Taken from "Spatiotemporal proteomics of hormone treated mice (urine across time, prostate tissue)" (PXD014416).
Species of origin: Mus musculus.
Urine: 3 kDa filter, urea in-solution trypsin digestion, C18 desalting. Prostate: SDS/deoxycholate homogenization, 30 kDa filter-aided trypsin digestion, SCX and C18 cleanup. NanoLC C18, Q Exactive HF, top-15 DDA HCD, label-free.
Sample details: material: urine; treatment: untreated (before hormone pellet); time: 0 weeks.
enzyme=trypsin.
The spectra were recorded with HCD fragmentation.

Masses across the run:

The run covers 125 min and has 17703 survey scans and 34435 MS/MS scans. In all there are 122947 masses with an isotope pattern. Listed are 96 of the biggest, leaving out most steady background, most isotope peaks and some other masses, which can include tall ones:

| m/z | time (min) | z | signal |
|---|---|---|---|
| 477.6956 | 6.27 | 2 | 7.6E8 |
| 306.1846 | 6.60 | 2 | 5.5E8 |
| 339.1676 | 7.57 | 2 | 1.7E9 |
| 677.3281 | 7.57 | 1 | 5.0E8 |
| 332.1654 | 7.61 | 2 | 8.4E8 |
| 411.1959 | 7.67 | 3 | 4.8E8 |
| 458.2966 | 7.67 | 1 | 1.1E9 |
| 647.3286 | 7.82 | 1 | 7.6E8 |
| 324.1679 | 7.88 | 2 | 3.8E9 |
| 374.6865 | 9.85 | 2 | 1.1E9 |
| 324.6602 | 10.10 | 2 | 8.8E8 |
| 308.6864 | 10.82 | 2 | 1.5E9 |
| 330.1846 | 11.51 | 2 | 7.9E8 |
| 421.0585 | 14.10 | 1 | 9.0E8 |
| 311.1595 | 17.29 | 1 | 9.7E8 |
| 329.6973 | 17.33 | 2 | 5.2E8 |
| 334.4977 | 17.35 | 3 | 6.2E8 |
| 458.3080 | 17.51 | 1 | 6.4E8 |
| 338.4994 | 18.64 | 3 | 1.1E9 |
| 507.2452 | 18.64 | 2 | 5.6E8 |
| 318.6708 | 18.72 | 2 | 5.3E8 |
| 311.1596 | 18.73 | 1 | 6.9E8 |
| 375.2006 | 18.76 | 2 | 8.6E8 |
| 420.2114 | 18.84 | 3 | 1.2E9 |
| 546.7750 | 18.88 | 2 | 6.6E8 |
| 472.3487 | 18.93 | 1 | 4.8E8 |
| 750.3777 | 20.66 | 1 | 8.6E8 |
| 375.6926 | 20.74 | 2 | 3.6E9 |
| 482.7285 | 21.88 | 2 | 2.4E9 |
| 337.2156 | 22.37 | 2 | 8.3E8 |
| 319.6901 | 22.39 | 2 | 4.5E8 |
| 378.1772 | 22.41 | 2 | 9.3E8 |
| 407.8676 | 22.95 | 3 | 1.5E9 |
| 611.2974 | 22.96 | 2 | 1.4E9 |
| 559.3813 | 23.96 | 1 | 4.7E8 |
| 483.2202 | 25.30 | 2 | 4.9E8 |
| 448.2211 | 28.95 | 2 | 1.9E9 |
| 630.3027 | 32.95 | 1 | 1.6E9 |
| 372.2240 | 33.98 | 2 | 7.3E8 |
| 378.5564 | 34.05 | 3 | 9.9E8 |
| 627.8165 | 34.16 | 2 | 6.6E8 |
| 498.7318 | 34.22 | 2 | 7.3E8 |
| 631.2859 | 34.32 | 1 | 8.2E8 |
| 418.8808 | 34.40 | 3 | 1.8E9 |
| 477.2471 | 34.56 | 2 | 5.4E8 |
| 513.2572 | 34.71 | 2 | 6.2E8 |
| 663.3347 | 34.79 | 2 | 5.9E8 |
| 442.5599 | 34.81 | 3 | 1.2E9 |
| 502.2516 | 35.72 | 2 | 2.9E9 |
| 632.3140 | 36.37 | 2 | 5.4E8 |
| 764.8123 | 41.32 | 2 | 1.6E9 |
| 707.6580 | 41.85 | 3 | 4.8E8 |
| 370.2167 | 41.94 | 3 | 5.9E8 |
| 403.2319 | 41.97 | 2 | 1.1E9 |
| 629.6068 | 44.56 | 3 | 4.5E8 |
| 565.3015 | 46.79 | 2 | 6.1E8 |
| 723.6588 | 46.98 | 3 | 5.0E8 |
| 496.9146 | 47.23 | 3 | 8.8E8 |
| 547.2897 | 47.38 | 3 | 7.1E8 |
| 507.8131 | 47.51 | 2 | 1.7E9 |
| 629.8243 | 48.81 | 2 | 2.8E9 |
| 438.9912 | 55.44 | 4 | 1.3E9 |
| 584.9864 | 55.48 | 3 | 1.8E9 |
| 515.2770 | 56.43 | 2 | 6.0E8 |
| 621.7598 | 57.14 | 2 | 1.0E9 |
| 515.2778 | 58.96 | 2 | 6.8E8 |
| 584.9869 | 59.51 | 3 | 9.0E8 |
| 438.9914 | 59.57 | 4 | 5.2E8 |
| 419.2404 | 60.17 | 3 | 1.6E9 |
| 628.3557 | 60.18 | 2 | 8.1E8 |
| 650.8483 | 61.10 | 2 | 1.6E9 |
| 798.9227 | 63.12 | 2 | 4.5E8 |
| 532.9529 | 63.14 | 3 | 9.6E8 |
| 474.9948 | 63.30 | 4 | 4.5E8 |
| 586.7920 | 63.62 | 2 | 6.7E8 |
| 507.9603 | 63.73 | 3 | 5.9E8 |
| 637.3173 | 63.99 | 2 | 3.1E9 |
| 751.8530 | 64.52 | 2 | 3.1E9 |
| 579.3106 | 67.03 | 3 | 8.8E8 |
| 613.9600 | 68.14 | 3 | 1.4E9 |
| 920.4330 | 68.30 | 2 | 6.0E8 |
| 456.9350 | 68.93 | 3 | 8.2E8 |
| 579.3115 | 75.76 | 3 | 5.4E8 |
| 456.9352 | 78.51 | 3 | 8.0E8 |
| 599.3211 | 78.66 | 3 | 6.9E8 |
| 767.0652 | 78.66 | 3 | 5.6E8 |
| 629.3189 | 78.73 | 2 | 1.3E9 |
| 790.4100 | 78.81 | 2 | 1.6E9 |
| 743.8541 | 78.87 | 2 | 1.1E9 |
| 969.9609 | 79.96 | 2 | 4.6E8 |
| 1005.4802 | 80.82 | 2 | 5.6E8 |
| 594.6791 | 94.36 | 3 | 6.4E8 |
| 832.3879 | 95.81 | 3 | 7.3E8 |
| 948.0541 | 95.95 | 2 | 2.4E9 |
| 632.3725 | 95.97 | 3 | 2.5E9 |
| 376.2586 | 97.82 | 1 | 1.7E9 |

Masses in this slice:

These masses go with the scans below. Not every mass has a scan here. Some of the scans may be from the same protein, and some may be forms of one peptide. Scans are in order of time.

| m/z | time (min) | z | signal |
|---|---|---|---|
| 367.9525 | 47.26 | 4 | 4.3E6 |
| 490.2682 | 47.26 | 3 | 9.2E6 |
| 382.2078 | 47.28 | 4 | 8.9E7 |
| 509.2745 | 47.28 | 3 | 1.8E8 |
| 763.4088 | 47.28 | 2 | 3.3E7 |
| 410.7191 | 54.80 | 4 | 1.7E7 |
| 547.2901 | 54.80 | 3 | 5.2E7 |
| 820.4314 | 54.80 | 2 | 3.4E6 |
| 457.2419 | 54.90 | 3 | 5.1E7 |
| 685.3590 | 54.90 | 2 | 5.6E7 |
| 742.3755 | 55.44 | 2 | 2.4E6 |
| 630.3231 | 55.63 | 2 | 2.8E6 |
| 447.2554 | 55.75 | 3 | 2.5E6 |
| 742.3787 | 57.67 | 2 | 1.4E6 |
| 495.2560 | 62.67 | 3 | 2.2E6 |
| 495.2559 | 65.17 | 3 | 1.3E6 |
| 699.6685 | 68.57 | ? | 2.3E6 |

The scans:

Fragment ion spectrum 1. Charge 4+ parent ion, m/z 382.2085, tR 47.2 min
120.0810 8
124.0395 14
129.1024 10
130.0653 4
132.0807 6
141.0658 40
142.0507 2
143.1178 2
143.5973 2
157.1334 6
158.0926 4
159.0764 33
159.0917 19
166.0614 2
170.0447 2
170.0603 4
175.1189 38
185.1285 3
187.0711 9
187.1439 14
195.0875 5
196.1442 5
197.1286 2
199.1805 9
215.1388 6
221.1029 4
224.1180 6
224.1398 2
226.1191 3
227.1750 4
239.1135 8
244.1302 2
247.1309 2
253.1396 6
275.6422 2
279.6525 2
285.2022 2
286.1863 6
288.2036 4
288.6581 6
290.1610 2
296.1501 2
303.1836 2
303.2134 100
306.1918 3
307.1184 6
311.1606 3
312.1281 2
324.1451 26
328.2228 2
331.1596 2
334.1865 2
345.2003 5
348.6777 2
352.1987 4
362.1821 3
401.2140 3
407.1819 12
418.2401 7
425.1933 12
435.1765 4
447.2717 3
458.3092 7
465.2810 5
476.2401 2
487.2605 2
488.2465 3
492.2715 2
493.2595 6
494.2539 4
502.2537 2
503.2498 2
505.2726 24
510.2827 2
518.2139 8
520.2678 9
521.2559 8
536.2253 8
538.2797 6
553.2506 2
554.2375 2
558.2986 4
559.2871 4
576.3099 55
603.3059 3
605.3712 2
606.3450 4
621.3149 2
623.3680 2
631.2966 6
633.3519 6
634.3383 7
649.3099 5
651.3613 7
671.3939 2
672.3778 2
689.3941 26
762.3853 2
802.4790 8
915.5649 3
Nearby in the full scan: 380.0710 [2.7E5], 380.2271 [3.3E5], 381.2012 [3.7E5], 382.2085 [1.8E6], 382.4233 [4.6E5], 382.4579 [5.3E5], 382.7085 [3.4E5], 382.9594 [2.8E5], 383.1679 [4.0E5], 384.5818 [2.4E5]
Labelled peaks:
175.1189	y(1)+ +R
303.2134	y(2)+ +K
418.2401	y(3)+ +D
505.2726	y(4)+ +S
253.1396	y(4)++
576.3099	y(5)+ +A
288.6581	y(5)++
689.3941	y(6)+ +L
345.2003	y(6)++
802.4790	y(7)+ +I
915.5649	y(8)+ +I
187.0711	b(2)+ +GE
158.0926	y(1)-NH3+
285.2022	y(2)-H2O+
286.1863	y(2)-NH3+
143.5973	y(2)-NH3++
401.2140	y(3)-NH3+
487.2605	y(4)-H2O+
488.2465	y(4)-NH3+
558.2986	y(5)-H2O+
559.2871	y(5)-NH3+
279.6525	y(5)-H2O++
603.3059	b(11)-H2O++
159.0764	a(2)+
157.1334	int LA-CO
185.1285	int LA
187.1439	int TI-CO
197.1286	int TI-H2O
199.1805	int II-CO
215.1388	int TI
221.1029	int HT-H2O
227.1750	int II
239.1135	int HT
244.1302	int DK
296.1501	int WH-CO
324.1451	int WH
328.2228	int TII
331.1596	int SDK
334.1865	int HTI-H2O
352.1987	int HTI
407.1819	int WHT-H2O
425.1933	int WHT
465.2810	int HTII
538.2797	int WHTI
554.2375	int EWHT
159.0917	immonium W
Suggested sequence: GEWHTIILASDKR [confident]

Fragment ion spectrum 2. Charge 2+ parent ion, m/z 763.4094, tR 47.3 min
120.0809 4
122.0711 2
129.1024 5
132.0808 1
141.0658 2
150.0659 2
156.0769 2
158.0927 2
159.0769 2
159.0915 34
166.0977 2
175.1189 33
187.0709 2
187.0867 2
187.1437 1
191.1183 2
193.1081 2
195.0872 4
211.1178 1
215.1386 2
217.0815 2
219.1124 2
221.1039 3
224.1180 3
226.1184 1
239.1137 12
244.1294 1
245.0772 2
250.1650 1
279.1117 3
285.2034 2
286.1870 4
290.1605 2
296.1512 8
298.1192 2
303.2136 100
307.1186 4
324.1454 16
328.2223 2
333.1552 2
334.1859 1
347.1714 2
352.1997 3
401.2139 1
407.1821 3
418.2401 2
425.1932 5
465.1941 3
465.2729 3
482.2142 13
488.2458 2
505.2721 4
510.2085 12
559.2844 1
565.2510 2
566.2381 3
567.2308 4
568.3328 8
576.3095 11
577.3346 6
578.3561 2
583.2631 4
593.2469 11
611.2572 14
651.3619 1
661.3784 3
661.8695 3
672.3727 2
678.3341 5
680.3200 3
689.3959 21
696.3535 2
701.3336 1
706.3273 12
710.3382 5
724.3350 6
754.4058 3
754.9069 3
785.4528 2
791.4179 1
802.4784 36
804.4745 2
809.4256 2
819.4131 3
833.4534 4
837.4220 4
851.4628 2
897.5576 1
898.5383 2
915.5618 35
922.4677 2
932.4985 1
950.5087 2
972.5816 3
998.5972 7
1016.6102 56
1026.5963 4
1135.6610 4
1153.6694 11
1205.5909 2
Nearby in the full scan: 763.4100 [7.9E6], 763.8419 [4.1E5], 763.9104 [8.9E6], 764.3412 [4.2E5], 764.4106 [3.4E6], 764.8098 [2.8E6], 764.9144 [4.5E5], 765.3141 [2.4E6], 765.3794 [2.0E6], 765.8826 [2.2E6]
Same neutral mass as scan 1, at another charge and at about the same time. Recurring here: that scan's y(1)+, y(2)+, y(3)+, y(4)+, y(5)+, y(6)+, y(7)+ and y(8)+.
Labelled peaks:
175.1189	y(1)+ +R
303.2136	y(2)+ +K
418.2401	y(3)+ +D
505.2721	y(4)+ +S
576.3095	y(5)+ +A
689.3959	y(6)+ +L
802.4784	y(7)+ +I
915.5618	y(8)+ +I
1016.6102	y(9)+ +T
1153.6694	y(10)+ +H
577.3346	y(10)++
187.0709	b(2)+ +GE
510.2085	b(4)+ +WH
611.2572	b(5)+ +T
724.3350	b(6)+ +I
837.4220	b(7)+ +I
950.5087	b(8)+ +L
158.0927	y(1)-NH3+
285.2034	y(2)-H2O+
286.1870	y(2)-NH3+
401.2139	y(3)-NH3+
488.2458	y(4)-NH3+
559.2844	y(5)-NH3+
672.3727	y(6)-NH3+
785.4528	y(7)-NH3+
897.5576	y(8)-H2O+
898.5383	y(8)-NH3+
998.5972	y(9)-H2O+
1135.6610	y(10)-H2O+
568.3328	y(10)-H2O++
661.3784	y(11)-H2O++
661.8695	y(11)-NH3++
593.2469	b(5)-H2O+
706.3273	b(6)-H2O+
819.4131	b(7)-H2O+
932.4985	b(8)-H2O+
1205.5909	b(11)-H2O+
159.0769	a(2)+
482.2142	a(4)+
583.2631	a(5)+
809.4256	a(7)+
754.4058	prec-H2O++
187.1437	int TI-CO
211.1178	int HT-CO
215.1386	int TI
221.1039	int HT-H2O
239.1137	int HT
244.1294	int DK
296.1512	int WH-CO
324.1454	int WH
328.2223	int TII
334.1859	int HTI-H2O
352.1997	int HTI
407.1821	int WHT-H2O
425.1932	int WHT
159.0915	immonium W
754.9069	prec-H2O++ isotope
Suggested sequence: GEWHTIILASDKR [confident]

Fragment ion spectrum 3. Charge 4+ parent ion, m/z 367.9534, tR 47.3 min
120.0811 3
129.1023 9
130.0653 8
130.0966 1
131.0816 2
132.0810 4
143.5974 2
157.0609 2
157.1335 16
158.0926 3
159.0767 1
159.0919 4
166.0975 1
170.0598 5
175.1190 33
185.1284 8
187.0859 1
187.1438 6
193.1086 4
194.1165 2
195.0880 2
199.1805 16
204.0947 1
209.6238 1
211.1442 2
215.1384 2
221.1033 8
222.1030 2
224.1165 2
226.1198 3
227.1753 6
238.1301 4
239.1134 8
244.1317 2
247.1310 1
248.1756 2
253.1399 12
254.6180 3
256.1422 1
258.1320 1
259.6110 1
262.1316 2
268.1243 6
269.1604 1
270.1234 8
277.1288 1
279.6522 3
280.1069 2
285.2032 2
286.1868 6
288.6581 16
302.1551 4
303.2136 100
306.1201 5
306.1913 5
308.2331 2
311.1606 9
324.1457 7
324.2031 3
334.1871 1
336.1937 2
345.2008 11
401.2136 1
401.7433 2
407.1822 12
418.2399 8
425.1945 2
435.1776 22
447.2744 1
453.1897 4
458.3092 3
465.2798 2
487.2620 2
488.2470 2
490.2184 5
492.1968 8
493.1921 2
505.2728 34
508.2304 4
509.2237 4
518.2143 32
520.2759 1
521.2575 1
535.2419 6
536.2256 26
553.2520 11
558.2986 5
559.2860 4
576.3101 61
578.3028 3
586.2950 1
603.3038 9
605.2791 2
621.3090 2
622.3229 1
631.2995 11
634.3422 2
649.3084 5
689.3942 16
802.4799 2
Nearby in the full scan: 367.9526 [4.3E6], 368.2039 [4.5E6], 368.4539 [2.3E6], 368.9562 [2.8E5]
Compared with scan 2, this peptide measures about 57.02 Da lighter. The two peak together, so the shorter may have broken off the longer in the ion source. Recurring here: that scan's y(1)+, y(2)+, y(3)+, y(4)+, y(5)+, y(6)+ and y(7)+. Shifted by that mass: that scan's b(4)+ to 453.1897 (b(3)+ here).
Labelled peaks:
175.1190	y(1)+ +R
303.2136	y(2)+ +K
418.2399	y(3)+ +D
209.6238	y(3)++
505.2728	y(4)+ +S
253.1399	y(4)++
576.3101	y(5)+ +A
288.6581	y(5)++
689.3942	y(6)+ +L
345.2008	y(6)++
802.4799	y(7)+ +I
401.7433	y(7)++
453.1897	b(3)+ +EWH
158.0926	y(1)-NH3+
285.2032	y(2)-H2O+
286.1868	y(2)-NH3+
143.5974	y(2)-NH3++
401.2136	y(3)-NH3+
487.2620	y(4)-H2O+
488.2470	y(4)-NH3+
244.1317	y(4)-H2O++
558.2986	y(5)-H2O+
559.2860	y(5)-NH3+
279.6522	y(5)-H2O++
336.1937	y(6)-H2O++
435.1776	b(3)-H2O+
536.2256	b(4)-H2O+
649.3084	b(5)-H2O+
425.1945	a(3)+
131.0816	int AS-CO
157.1335	int LA-CO
159.0767	int AS
185.1284	int LA
187.1438	int TI-CO
199.1805	int II-CO
215.1384	int TI
221.1033	int HT-H2O
227.1753	int II
239.1134	int HT
324.1457	int WH
465.2798	int HTII
159.0919	immonium W
Suggested sequence: EWHTIILASDKR [confident]

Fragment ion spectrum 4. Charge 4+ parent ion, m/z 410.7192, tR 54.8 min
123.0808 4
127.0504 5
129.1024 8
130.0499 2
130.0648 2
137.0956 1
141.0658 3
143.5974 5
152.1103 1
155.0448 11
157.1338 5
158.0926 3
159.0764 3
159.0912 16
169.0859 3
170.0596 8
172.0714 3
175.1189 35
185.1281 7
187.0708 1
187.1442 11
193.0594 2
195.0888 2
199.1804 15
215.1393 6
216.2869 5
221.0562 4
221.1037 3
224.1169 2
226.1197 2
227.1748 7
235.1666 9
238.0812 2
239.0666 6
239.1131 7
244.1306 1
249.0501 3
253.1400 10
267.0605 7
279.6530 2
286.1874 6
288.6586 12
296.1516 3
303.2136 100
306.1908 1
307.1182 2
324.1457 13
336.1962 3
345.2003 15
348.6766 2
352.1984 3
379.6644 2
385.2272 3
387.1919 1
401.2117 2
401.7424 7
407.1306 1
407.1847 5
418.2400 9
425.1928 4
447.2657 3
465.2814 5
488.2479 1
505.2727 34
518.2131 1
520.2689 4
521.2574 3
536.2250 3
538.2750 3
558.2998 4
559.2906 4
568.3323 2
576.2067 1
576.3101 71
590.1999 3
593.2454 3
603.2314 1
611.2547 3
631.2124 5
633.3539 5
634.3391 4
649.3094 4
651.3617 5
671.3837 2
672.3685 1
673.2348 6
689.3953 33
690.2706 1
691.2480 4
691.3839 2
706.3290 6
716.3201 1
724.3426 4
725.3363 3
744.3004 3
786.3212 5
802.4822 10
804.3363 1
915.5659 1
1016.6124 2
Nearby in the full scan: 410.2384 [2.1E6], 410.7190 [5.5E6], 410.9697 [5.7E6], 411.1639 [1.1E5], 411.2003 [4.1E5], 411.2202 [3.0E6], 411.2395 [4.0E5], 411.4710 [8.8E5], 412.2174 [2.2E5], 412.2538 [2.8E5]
Relative to scan 1, the neutral mass is about 114.04 Da heavier. Shared peaks include that scan's y(4)+, y(4)++, y(5)+, y(5)++, y(6)+, y(6)++, y(7)+ and y(8)+.
Labelled peaks:
175.1189	y(1)+ +R
303.2136	y(2)+ +K
152.1103	y(2)++
418.2400	y(3)+ +D
505.2727	y(4)+ +S
253.1400	y(4)++
576.3101	y(5)+ +A
288.6586	y(5)++
689.3953	y(6)+ +L
345.2003	y(6)++
802.4822	y(7)+ +I
401.7424	y(7)++
915.5659	y(8)+ +I
1016.6124	y(9)+ +T
385.2272	y(10)+++ +H
172.0714	b(2)+ +NG
158.0926	y(1)-NH3+
286.1874	y(2)-NH3+
143.5974	y(2)-NH3++
401.2117	y(3)-NH3+
488.2479	y(4)-NH3+
558.2998	y(5)-H2O+
279.6530	y(5)-H2O++
671.3837	y(6)-H2O+
672.3685	y(6)-NH3+
336.1962	y(6)-H2O++
568.3323	y(10)-H2O++
155.0448	b(2)-NH3+
141.0658	int AS-H2O
157.1338	int LA-CO
159.0764	int AS
185.1281	int LA
187.0708	int GE
187.1442	int TI-CO
199.1804	int II-CO
215.1393	int TI
221.1037	int HT-H2O
227.1748	int II
239.1131	int HT
244.1306	int DK
296.1516	int WH-CO
324.1457	int WH
352.1984	int HTI
407.1847	int WHT-H2O
425.1928	int WHT
465.2814	int HTII
538.2750	int WHTI
159.0912	immonium W
Suggested sequence: NGEWHTIILASDKR [confident]

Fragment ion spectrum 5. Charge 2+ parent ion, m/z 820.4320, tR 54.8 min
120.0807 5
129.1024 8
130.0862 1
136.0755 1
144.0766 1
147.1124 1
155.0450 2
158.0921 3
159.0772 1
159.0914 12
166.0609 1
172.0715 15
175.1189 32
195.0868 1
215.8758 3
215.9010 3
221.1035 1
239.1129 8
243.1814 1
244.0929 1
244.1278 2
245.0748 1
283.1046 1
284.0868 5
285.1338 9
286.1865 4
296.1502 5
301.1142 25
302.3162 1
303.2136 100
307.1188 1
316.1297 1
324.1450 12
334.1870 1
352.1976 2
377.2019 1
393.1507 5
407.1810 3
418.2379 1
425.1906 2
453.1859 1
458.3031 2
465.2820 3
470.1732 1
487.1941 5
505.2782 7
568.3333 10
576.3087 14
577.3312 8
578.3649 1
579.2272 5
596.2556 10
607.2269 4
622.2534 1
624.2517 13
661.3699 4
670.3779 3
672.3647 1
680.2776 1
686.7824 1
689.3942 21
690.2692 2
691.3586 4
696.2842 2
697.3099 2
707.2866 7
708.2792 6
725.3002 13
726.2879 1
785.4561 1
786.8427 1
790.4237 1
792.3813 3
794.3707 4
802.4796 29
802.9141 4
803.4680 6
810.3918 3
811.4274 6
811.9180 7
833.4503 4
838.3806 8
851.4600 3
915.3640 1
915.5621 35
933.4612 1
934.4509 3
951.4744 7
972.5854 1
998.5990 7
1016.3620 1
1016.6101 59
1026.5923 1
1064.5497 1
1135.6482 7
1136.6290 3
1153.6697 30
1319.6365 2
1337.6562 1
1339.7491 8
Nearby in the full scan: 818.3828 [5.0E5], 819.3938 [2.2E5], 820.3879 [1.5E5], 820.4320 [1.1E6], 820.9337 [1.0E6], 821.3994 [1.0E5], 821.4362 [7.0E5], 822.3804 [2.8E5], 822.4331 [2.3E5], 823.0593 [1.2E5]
Same neutral mass as scan 4, at another charge and at about the same time. Recurring here: that scan's y(2)+, y(3)+, y(4)+, y(5)+, y(6)+, y(7)+, y(8)+ and y(9)+.
Labelled peaks:
175.1189	y(1)+ +R
303.2136	y(2)+ +K
418.2379	y(3)+ +D
505.2782	y(4)+ +S
576.3087	y(5)+ +A
689.3942	y(6)+ +L
802.4796	y(7)+ +I
915.5621	y(8)+ +I
1016.6101	y(9)+ +T
1153.6697	y(10)+ +H
1339.7491	y(11)+ +W
670.3779	y(11)++
172.0715	b(2)+ +NG
301.1142	b(3)+ +E
487.1941	b(4)+ +W
624.2517	b(5)+ +H
725.3002	b(6)+ +T
838.3806	b(7)+ +I
951.4744	b(8)+ +I
1064.5497	b(9)+ +L
1337.6562	b(12)+ +ASD
158.0921	y(1)-NH3+
286.1865	y(2)-NH3+
672.3647	y(6)-NH3+
785.4561	y(7)-NH3+
998.5990	y(9)-H2O+
1135.6482	y(10)-H2O+
568.3333	y(10)-H2O++
661.3699	y(11)-H2O++
155.0450	b(2)-NH3+
283.1046	b(3)-H2O+
284.0868	b(3)-NH3+
607.2269	b(5)-NH3+
707.2866	b(6)-H2O+
708.2792	b(6)-NH3+
933.4612	b(8)-H2O+
1319.6365	b(12)-H2O+
144.0766	a(2)+
596.2556	a(5)+
697.3099	a(6)+
810.3918	a(7)+
811.4274	prec-H2O++
811.9180	prec-NH3++
159.0772	int AS
221.1035	int HT-H2O
239.1129	int HT
244.1278	int DK
296.1502	int WH-CO
316.1297	int EW
324.1450	int WH
334.1870	int HTI-H2O
352.1976	int HTI
407.1810	int WHT-H2O
425.1906	int WHT
453.1859	int EWH
465.2820	int HTII
159.0914	immonium W
Suggested sequence: NGEWHTIILASDKR [confident]

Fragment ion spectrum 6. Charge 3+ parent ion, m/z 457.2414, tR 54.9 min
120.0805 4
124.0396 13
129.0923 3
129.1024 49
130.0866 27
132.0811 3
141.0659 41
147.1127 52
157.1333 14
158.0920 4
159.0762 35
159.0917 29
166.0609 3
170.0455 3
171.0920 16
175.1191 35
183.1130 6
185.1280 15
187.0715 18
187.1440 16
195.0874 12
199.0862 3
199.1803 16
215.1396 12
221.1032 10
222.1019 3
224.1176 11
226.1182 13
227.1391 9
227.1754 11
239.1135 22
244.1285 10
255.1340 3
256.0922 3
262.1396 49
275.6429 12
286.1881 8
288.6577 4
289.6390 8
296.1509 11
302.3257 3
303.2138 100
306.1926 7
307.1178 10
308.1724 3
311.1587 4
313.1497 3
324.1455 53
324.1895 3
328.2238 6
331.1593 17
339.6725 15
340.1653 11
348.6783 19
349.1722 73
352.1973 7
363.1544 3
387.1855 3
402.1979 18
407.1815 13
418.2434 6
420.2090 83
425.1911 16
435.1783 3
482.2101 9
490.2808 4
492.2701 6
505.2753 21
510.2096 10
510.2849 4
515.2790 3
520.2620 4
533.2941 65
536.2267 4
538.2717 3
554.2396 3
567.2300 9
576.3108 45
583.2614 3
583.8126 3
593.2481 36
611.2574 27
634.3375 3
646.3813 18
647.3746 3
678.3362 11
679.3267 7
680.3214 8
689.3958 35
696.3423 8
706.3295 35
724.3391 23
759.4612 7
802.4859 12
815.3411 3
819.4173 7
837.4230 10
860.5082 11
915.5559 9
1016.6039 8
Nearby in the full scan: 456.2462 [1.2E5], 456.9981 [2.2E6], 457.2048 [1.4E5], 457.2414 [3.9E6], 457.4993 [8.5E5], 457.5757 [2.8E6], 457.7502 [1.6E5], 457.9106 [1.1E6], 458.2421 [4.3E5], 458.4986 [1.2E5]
Relative to scan 2, this peptide measures about 156.10 Da lighter. Recurring here: that scan's b(2)+, b(4)+, b(5)+, b(6)+ and b(7)+. Shifted by that mass: scan 2's y(2)+ to 147.1127 (y(1)+ here), y(3)+ to 262.1396 (y(2)+ here), y(4)+ to 349.1722 (y(3)+ here), y(5)+ to 420.2090 (y(4)+ here), y(6)+ to 533.2941 (y(5)+ here).
Labelled peaks:
147.1127	y(1)+ +K
262.1396	y(2)+ +D
349.1722	y(3)+ +S
420.2090	y(4)+ +A
533.2941	y(5)+ +L
646.3813	y(6)+ +I
759.4612	y(7)+ +I
860.5082	y(8)+ +T
187.0715	b(2)+ +GE
510.2096	b(4)+ +WH
611.2574	b(5)+ +T
724.3391	b(6)+ +I
837.4230	b(7)+ +I
129.1024	y(1)-H2O+
130.0866	y(1)-NH3+
244.1285	y(2)-H2O+
331.1593	y(3)-H2O+
402.1979	y(4)-H2O+
515.2790	y(5)-H2O+
490.2808	y(9)-H2O++
583.8126	y(10)-NH3++
593.2481	b(5)-H2O+
706.3295	b(6)-H2O+
819.4173	b(7)-H2O+
159.0762	a(2)+
583.2614	a(5)+
696.3423	a(6)+
157.1333	int LA-CO
185.1280	int LA
187.1440	int TI-CO
199.1803	int II-CO
215.1396	int TI
221.1032	int HT-H2O
227.1754	int II
239.1135	int HT
296.1509	int WH-CO
324.1455	int WH
328.2238	int TII
352.1973	int HTI
387.1855	int LASD
407.1815	int WHT-H2O
425.1911	int WHT
554.2396	int EWHT
159.0917	immonium W
Suggested sequence: GEWHTIILASDK [confident]

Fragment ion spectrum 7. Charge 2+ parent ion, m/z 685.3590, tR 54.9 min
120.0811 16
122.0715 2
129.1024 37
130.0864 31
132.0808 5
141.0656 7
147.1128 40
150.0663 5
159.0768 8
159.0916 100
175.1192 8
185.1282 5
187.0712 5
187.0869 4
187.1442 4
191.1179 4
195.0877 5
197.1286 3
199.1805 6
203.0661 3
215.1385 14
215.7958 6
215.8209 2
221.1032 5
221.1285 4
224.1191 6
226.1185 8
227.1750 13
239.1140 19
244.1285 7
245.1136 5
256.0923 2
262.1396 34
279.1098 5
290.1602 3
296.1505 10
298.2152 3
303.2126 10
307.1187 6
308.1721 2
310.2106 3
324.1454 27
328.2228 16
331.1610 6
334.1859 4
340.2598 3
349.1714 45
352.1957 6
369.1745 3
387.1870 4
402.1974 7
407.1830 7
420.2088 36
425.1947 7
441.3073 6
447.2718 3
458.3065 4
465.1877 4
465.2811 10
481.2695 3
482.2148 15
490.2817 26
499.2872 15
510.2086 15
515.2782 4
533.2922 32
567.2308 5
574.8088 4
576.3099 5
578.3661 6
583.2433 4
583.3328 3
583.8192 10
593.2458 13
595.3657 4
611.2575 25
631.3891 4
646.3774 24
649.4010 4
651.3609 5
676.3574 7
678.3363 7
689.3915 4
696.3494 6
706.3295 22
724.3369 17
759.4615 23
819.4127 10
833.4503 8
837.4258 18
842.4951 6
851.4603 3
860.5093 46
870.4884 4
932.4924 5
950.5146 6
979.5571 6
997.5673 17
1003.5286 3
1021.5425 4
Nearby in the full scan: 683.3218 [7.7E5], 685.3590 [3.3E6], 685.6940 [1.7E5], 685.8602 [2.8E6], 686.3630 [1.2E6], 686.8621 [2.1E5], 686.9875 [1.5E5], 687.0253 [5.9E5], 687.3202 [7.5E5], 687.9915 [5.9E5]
The same neutral mass as scan 6, at another charge and at about the same time. Shared peaks include scan 6's y(1)+, y(2)+, y(3)+, y(4)+, y(5)+, y(6)+, y(7)+ and y(8)+.
Labelled peaks:
147.1128	y(1)+ +K
262.1396	y(2)+ +D
349.1714	y(3)+ +S
420.2088	y(4)+ +A
533.2922	y(5)+ +L
646.3774	y(6)+ +I
759.4615	y(7)+ +I
860.5093	y(8)+ +T
997.5673	y(9)+ +H
499.2872	y(9)++
187.0712	b(2)+ +GE
510.2086	b(4)+ +WH
611.2575	b(5)+ +T
724.3369	b(6)+ +I
837.4258	b(7)+ +I
950.5146	b(8)+ +L
1021.5425	b(9)+ +A
129.1024	y(1)-H2O+
130.0864	y(1)-NH3+
244.1285	y(2)-H2O+
245.1136	y(2)-NH3+
331.1610	y(3)-H2O+
402.1974	y(4)-H2O+
515.2782	y(5)-H2O+
842.4951	y(8)-H2O+
979.5571	y(9)-H2O+
490.2817	y(9)-H2O++
583.8192	y(10)-NH3++
593.2458	b(5)-H2O+
706.3295	b(6)-H2O+
819.4127	b(7)-H2O+
932.4924	b(8)-H2O+
1003.5286	b(9)-H2O+
159.0768	a(2)+
482.2148	a(4)+
696.3494	a(6)+
676.3574	prec-H2O++
185.1282	int LA
187.1442	int TI-CO
197.1286	int TI-H2O
199.1805	int II-CO
203.0661	int SD
215.1385	int TI
221.1032	int HT-H2O
227.1750	int II
239.1140	int HT
296.1505	int WH-CO
310.2106	int TII-H2O
324.1454	int WH
328.2228	int TII
334.1859	int HTI-H2O
340.2598	int IIL
352.1957	int HTI
387.1870	int LASD
407.1830	int WHT-H2O
425.1947	int WHT
441.3073	int TIIL
465.2811	int HTII
159.0916	immonium W
Suggested sequence: GEWHTIILASDK [confident]

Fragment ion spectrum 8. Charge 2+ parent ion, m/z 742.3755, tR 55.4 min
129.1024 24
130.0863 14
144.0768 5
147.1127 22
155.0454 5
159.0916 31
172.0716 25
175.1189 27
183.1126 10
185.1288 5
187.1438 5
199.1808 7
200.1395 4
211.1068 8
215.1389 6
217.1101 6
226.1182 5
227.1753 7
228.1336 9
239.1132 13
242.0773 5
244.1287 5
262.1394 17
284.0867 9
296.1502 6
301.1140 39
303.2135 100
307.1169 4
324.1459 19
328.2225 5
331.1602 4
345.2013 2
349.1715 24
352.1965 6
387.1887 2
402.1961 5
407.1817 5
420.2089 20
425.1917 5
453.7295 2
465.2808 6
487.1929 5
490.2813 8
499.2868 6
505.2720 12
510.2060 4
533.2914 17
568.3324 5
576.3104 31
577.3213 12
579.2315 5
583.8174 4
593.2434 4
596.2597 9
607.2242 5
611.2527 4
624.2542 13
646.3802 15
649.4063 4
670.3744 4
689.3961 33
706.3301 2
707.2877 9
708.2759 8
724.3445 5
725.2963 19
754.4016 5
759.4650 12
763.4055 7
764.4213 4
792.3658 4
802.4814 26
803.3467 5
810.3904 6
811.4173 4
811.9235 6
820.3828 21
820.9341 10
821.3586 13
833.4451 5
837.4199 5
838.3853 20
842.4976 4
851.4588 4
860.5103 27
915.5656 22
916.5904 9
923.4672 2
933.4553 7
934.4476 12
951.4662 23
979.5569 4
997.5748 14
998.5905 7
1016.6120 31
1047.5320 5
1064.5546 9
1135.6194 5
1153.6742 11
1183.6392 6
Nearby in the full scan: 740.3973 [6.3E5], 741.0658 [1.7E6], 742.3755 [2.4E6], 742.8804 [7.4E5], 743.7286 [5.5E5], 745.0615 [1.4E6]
Compared with scan 7, this peptide measures about 114.03 Da heavier. The peaks in common include that scan's y(3)+, y(4)+, y(5)+, y(6)+, y(7)+, y(8)+, y(9)+ and y(9)++. Shifted by that mass: that scan's b(4)+ to 624.2542 (b(5)+ here), b(5)+ to 725.2963 (b(6)+ here), b(6)+ to 838.3853 (b(7)+ here), b(7)+ to 951.4662 (b(8)+ here), b(8)+ to 1064.5546 (b(9)+ here).
Labelled peaks:
147.1127	y(1)+ +K
262.1394	y(2)+ +D
349.1715	y(3)+ +S
420.2089	y(4)+ +A
533.2914	y(5)+ +L
646.3802	y(6)+ +I
759.4650	y(7)+ +I
860.5103	y(8)+ +T
997.5748	y(9)+ +H
499.2868	y(9)++
1183.6392	y(10)+ +W
172.0716	b(2)+ +NG
301.1140	b(3)+ +E
487.1929	b(4)+ +W
624.2542	b(5)+ +H
725.2963	b(6)+ +T
838.3853	b(7)+ +I
951.4662	b(8)+ +I
1064.5546	b(9)+ +L
129.1024	y(1)-H2O+
130.0863	y(1)-NH3+
244.1287	y(2)-H2O+
331.1602	y(3)-H2O+
402.1961	y(4)-H2O+
842.4976	y(8)-H2O+
979.5569	y(9)-H2O+
490.2813	y(9)-H2O++
583.8174	y(10)-NH3++
155.0454	b(2)-NH3+
284.0867	b(3)-NH3+
607.2242	b(5)-NH3+
707.2877	b(6)-H2O+
708.2759	b(6)-NH3+
820.3828	b(7)-H2O+
821.3586	b(7)-NH3+
933.4553	b(8)-H2O+
934.4476	b(8)-NH3+
1047.5320	b(9)-NH3+
144.0768	a(2)+
596.2597	a(5)+
810.3904	a(7)+
923.4672	a(8)+
185.1288	int LA
187.1438	int TI-CO
199.1808	int II-CO
215.1389	int TI
227.1753	int II
239.1132	int HT
296.1502	int WH-CO
324.1459	int WH
328.2225	int TII
352.1965	int HTI
387.1887	int LASD
407.1817	int WHT-H2O
425.1917	int WHT
465.2808	int HTII
510.2060	int GEWH
159.0916	immonium W
Suggested sequence: NGEWHTIILASDK [probable]

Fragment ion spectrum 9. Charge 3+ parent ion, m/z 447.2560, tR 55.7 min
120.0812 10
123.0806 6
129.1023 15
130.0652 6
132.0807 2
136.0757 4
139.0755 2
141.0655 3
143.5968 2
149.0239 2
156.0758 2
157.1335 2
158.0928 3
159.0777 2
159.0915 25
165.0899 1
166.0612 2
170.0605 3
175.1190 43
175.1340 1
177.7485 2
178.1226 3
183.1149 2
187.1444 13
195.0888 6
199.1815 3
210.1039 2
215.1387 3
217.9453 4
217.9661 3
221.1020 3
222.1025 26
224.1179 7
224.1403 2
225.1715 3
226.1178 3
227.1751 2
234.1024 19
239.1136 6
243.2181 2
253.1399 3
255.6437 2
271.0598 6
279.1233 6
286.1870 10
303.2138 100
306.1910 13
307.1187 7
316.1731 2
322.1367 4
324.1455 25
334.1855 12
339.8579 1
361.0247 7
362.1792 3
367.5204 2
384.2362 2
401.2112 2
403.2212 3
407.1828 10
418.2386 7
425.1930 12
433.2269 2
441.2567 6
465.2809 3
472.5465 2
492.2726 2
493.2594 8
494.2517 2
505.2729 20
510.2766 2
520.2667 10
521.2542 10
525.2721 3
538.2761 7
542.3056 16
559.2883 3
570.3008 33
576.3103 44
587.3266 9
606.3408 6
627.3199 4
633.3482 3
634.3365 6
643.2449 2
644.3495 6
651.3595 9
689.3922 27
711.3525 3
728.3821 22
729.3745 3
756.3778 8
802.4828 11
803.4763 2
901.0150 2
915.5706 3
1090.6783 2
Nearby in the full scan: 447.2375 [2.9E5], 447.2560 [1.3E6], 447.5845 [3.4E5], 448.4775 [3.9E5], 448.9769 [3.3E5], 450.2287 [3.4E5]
Relative to scan 3, this peptide measures about 129.04 Da lighter. Recurring here: scan 3's y(1)+, y(2)+, y(3)+, y(4)+, y(4)++, y(5)+, y(6)+ and y(7)+. Shifted by that mass: scan 3's b(3)+ to 324.1455 (b(2)+ here).
Labelled peaks:
175.1190	y(1)+ +R
303.2138	y(2)+ +K
418.2386	y(3)+ +D
505.2729	y(4)+ +S
253.1399	y(4)++
576.3103	y(5)+ +A
689.3922	y(6)+ +L
802.4828	y(7)+ +I
915.5706	y(8)+ +I
324.1455	b(2)+ +WH
425.1930	b(3)+ +T
538.2761	b(4)+ +I
651.3595	b(5)+ +I
158.0928	y(1)-NH3+
286.1870	y(2)-NH3+
143.5968	y(2)-NH3++
401.2112	y(3)-NH3+
559.2883	y(5)-NH3+
407.1828	b(3)-H2O+
520.2667	b(4)-H2O+
633.3482	b(5)-H2O+
141.0655	int AS-H2O
159.0777	int AS
187.1444	int TI-CO
199.1815	int II-CO
215.1387	int TI
221.1020	int HT-H2O
227.1751	int II
239.1136	int HT
465.2809	int HTII
159.0915	immonium W
Suggested sequence: WHTIILASDKR [confident]

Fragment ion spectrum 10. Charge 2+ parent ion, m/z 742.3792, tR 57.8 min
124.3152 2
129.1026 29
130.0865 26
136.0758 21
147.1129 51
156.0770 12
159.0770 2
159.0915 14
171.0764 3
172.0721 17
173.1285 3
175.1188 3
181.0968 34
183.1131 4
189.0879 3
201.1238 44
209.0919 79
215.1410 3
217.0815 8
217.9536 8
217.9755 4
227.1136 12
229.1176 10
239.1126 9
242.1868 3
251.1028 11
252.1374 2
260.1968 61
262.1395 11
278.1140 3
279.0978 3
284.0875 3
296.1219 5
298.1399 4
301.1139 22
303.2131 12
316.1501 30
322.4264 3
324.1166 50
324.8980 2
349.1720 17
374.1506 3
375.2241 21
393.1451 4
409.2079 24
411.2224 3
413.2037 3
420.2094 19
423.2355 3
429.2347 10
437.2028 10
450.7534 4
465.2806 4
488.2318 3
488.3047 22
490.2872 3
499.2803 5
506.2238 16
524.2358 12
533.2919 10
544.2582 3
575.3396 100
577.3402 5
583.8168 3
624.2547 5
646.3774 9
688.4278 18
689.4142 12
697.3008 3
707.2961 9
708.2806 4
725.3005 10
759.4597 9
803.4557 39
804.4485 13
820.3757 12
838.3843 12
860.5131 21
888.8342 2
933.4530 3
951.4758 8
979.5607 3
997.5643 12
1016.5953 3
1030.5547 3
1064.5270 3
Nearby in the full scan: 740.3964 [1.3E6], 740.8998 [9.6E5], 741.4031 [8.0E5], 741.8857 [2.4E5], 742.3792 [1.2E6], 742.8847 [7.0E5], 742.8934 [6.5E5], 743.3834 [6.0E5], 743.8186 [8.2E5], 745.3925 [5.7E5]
Same precursor as scan 8, but 2 min later. Shared peaks include that scan's y(3)+, y(4)+, y(5)+, y(6)+, y(7)+, y(8)+, y(9)+ and y(9)++.
Labelled peaks:
147.1129	y(1)+ +K
262.1395	y(2)+ +D
349.1720	y(3)+ +S
420.2094	y(4)+ +A
533.2919	y(5)+ +L
646.3774	y(6)+ +I
759.4597	y(7)+ +I
860.5131	y(8)+ +T
997.5643	y(9)+ +H
499.2803	y(9)++
172.0721	b(2)+ +NG
301.1139	b(3)+ +E
624.2547	b(5)+ +WH
725.3005	b(6)+ +T
838.3843	b(7)+ +I
951.4758	b(8)+ +I
129.1026	y(1)-H2O+
130.0865	y(1)-NH3+
979.5607	y(9)-H2O+
490.2872	y(9)-H2O++
583.8168	y(10)-NH3++
284.0875	b(3)-NH3+
707.2961	b(6)-H2O+
708.2806	b(6)-NH3+
820.3757	b(7)-H2O+
933.4530	b(8)-H2O+
697.3008	a(6)+
465.2806	int HTII
159.0915	immonium W
Suggested sequence: NGEWHTIILASDK [confident]

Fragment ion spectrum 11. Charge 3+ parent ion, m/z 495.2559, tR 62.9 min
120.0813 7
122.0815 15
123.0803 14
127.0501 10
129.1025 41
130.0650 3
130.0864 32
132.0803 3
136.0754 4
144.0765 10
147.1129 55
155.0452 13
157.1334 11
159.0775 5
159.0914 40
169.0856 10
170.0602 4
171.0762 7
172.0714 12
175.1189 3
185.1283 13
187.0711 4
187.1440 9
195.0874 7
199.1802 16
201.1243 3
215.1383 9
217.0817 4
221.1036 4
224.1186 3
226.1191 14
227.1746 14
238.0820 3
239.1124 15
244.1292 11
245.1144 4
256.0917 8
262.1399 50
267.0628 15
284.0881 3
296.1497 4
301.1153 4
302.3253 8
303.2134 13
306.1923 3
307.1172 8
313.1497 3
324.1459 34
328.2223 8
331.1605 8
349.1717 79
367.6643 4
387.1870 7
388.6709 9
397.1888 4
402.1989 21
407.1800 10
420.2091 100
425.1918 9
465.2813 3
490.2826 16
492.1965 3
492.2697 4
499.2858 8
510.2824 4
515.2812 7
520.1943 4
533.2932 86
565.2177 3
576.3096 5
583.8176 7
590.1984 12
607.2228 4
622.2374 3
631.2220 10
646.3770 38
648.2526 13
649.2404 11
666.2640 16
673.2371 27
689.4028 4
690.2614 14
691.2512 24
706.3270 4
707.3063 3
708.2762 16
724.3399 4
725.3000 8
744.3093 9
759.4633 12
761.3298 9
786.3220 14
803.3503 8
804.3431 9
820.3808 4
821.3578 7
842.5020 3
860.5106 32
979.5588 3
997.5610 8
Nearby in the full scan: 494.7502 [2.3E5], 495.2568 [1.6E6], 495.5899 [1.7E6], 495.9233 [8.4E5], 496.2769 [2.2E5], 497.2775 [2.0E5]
The same neutral mass as scan 10, at another charge, but 5 min later. Shared peaks include scan 10's y(3)+, y(4)+, y(5)+, y(6)+, y(7)+, y(8)+, y(9)+ and y(9)++.
Labelled peaks:
147.1129	y(1)+ +K
262.1399	y(2)+ +D
349.1717	y(3)+ +S
420.2091	y(4)+ +A
533.2932	y(5)+ +L
646.3770	y(6)+ +I
759.4633	y(7)+ +I
860.5106	y(8)+ +T
997.5610	y(9)+ +H
499.2858	y(9)++
172.0714	b(2)+ +NG
301.1153	b(3)+ +E
725.3000	b(6)+ +WHT
129.1025	y(1)-H2O+
130.0864	y(1)-NH3+
244.1292	y(2)-H2O+
245.1144	y(2)-NH3+
331.1605	y(3)-H2O+
402.1989	y(4)-H2O+
515.2812	y(5)-H2O+
842.5020	y(8)-H2O+
979.5588	y(9)-H2O+
490.2826	y(9)-H2O++
583.8176	y(10)-NH3++
155.0452	b(2)-NH3+
284.0881	b(3)-NH3+
607.2228	b(5)-NH3+
708.2762	b(6)-NH3+
820.3808	b(7)-H2O+
821.3578	b(7)-NH3+
144.0765	a(2)+
157.1334	int LA-CO
159.0775	int AS
185.1283	int LA
187.0711	int GE
187.1440	int TI-CO
199.1802	int II-CO
215.1383	int TI
221.1036	int HT-H2O
227.1746	int II
239.1124	int HT
296.1497	int WH-CO
324.1459	int WH
328.2223	int TII
387.1870	int LASD
407.1800	int WHT-H2O
425.1918	int WHT
465.2813	int HTII
159.0914	immonium W
Suggested sequence: NGEWHTIILASDK [confident]

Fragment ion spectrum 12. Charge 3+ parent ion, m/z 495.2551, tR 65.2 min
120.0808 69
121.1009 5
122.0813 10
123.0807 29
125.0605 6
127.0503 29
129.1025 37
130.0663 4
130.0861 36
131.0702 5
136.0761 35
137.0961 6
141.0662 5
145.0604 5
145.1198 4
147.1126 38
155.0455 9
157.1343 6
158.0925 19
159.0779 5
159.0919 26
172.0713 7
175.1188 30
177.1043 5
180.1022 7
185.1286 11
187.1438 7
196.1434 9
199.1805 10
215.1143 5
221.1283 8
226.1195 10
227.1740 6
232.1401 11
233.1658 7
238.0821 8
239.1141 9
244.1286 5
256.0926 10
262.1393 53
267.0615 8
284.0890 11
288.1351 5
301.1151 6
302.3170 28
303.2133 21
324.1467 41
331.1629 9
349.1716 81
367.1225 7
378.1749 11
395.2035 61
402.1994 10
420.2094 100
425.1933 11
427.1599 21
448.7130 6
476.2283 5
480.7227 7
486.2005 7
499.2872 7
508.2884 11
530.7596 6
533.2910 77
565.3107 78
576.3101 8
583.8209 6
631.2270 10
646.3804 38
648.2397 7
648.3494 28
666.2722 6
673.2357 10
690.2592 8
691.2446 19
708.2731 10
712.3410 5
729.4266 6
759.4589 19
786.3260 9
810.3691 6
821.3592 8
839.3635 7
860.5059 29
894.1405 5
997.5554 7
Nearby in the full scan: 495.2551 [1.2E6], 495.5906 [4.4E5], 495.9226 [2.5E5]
The same neutral mass as scan 10, at another charge, but 7 min later. Recurring here: scan 10's y(3)+, y(4)+, y(5)+, y(6)+, y(7)+, y(8)+, y(9)+ and y(9)++.
Labelled peaks:
147.1126	y(1)+ +K
262.1393	y(2)+ +D
349.1716	y(3)+ +S
420.2094	y(4)+ +A
533.2910	y(5)+ +L
646.3804	y(6)+ +I
759.4589	y(7)+ +I
860.5059	y(8)+ +T
997.5554	y(9)+ +H
499.2872	y(9)++
172.0713	b(2)+ +NG
301.1151	b(3)+ +E
129.1025	y(1)-H2O+
130.0861	y(1)-NH3+
244.1286	y(2)-H2O+
331.1629	y(3)-H2O+
402.1994	y(4)-H2O+
155.0455	b(2)-NH3+
284.0890	b(3)-NH3+
708.2731	b(6)-NH3+
821.3592	b(7)-NH3+
425.1933	int WHT
159.0919	immonium W
Suggested sequence: NGEWHTIILASDK [confident]

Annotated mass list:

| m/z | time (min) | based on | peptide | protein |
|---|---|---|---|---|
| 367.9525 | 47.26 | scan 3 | EWHTIILASDKR | Mup11 (or a close relative) |
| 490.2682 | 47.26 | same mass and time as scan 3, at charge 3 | EWHTIILASDKR | Mup11 (or a close relative) |
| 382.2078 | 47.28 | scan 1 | GEWHTIILASDKR | Mup11 (or a close relative) |
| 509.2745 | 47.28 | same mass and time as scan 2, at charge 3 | GEWHTIILASDKR | Mup11 (or a close relative) |
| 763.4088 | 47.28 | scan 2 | GEWHTIILASDKR | Mup11 (or a close relative) |
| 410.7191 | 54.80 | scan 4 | NGEWHTIILASDKR | Mup11 (or a close relative) |
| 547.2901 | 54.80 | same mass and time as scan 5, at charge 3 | NGEWHTIILASDKR | Mup11 (or a close relative) |
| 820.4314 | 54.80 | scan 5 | NGEWHTIILASDKR | Mup11 (or a close relative) |
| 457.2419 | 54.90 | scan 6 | GEWHTIILASDK | Mup11 (or a close relative) |
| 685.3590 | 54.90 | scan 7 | GEWHTIILASDK | Mup11 (or a close relative) |
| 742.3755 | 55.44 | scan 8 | NGEWHTIILASDK | Mup11 (or a close relative) |
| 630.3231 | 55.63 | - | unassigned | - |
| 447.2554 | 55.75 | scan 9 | WHTIILASDKR | Mup11 (or a close relative) |
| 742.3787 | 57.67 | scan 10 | NGEWHTIILASDK | Mup11 (or a close relative) |
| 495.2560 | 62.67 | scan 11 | NGEWHTIILASDK | Mup11 (or a close relative) |
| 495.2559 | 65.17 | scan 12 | NGEWHTIILASDK | Mup11 (or a close relative) |
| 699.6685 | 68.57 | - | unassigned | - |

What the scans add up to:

- Scans 1, 2, 3, 4, 5, 6, 7, 8, 9, 10, 11 and 12: 6 peptides of Major urinary protein 11 (Mup11, P04938). These scans cover residues 35-48 of its 181 residues. Each could also come from a close relative.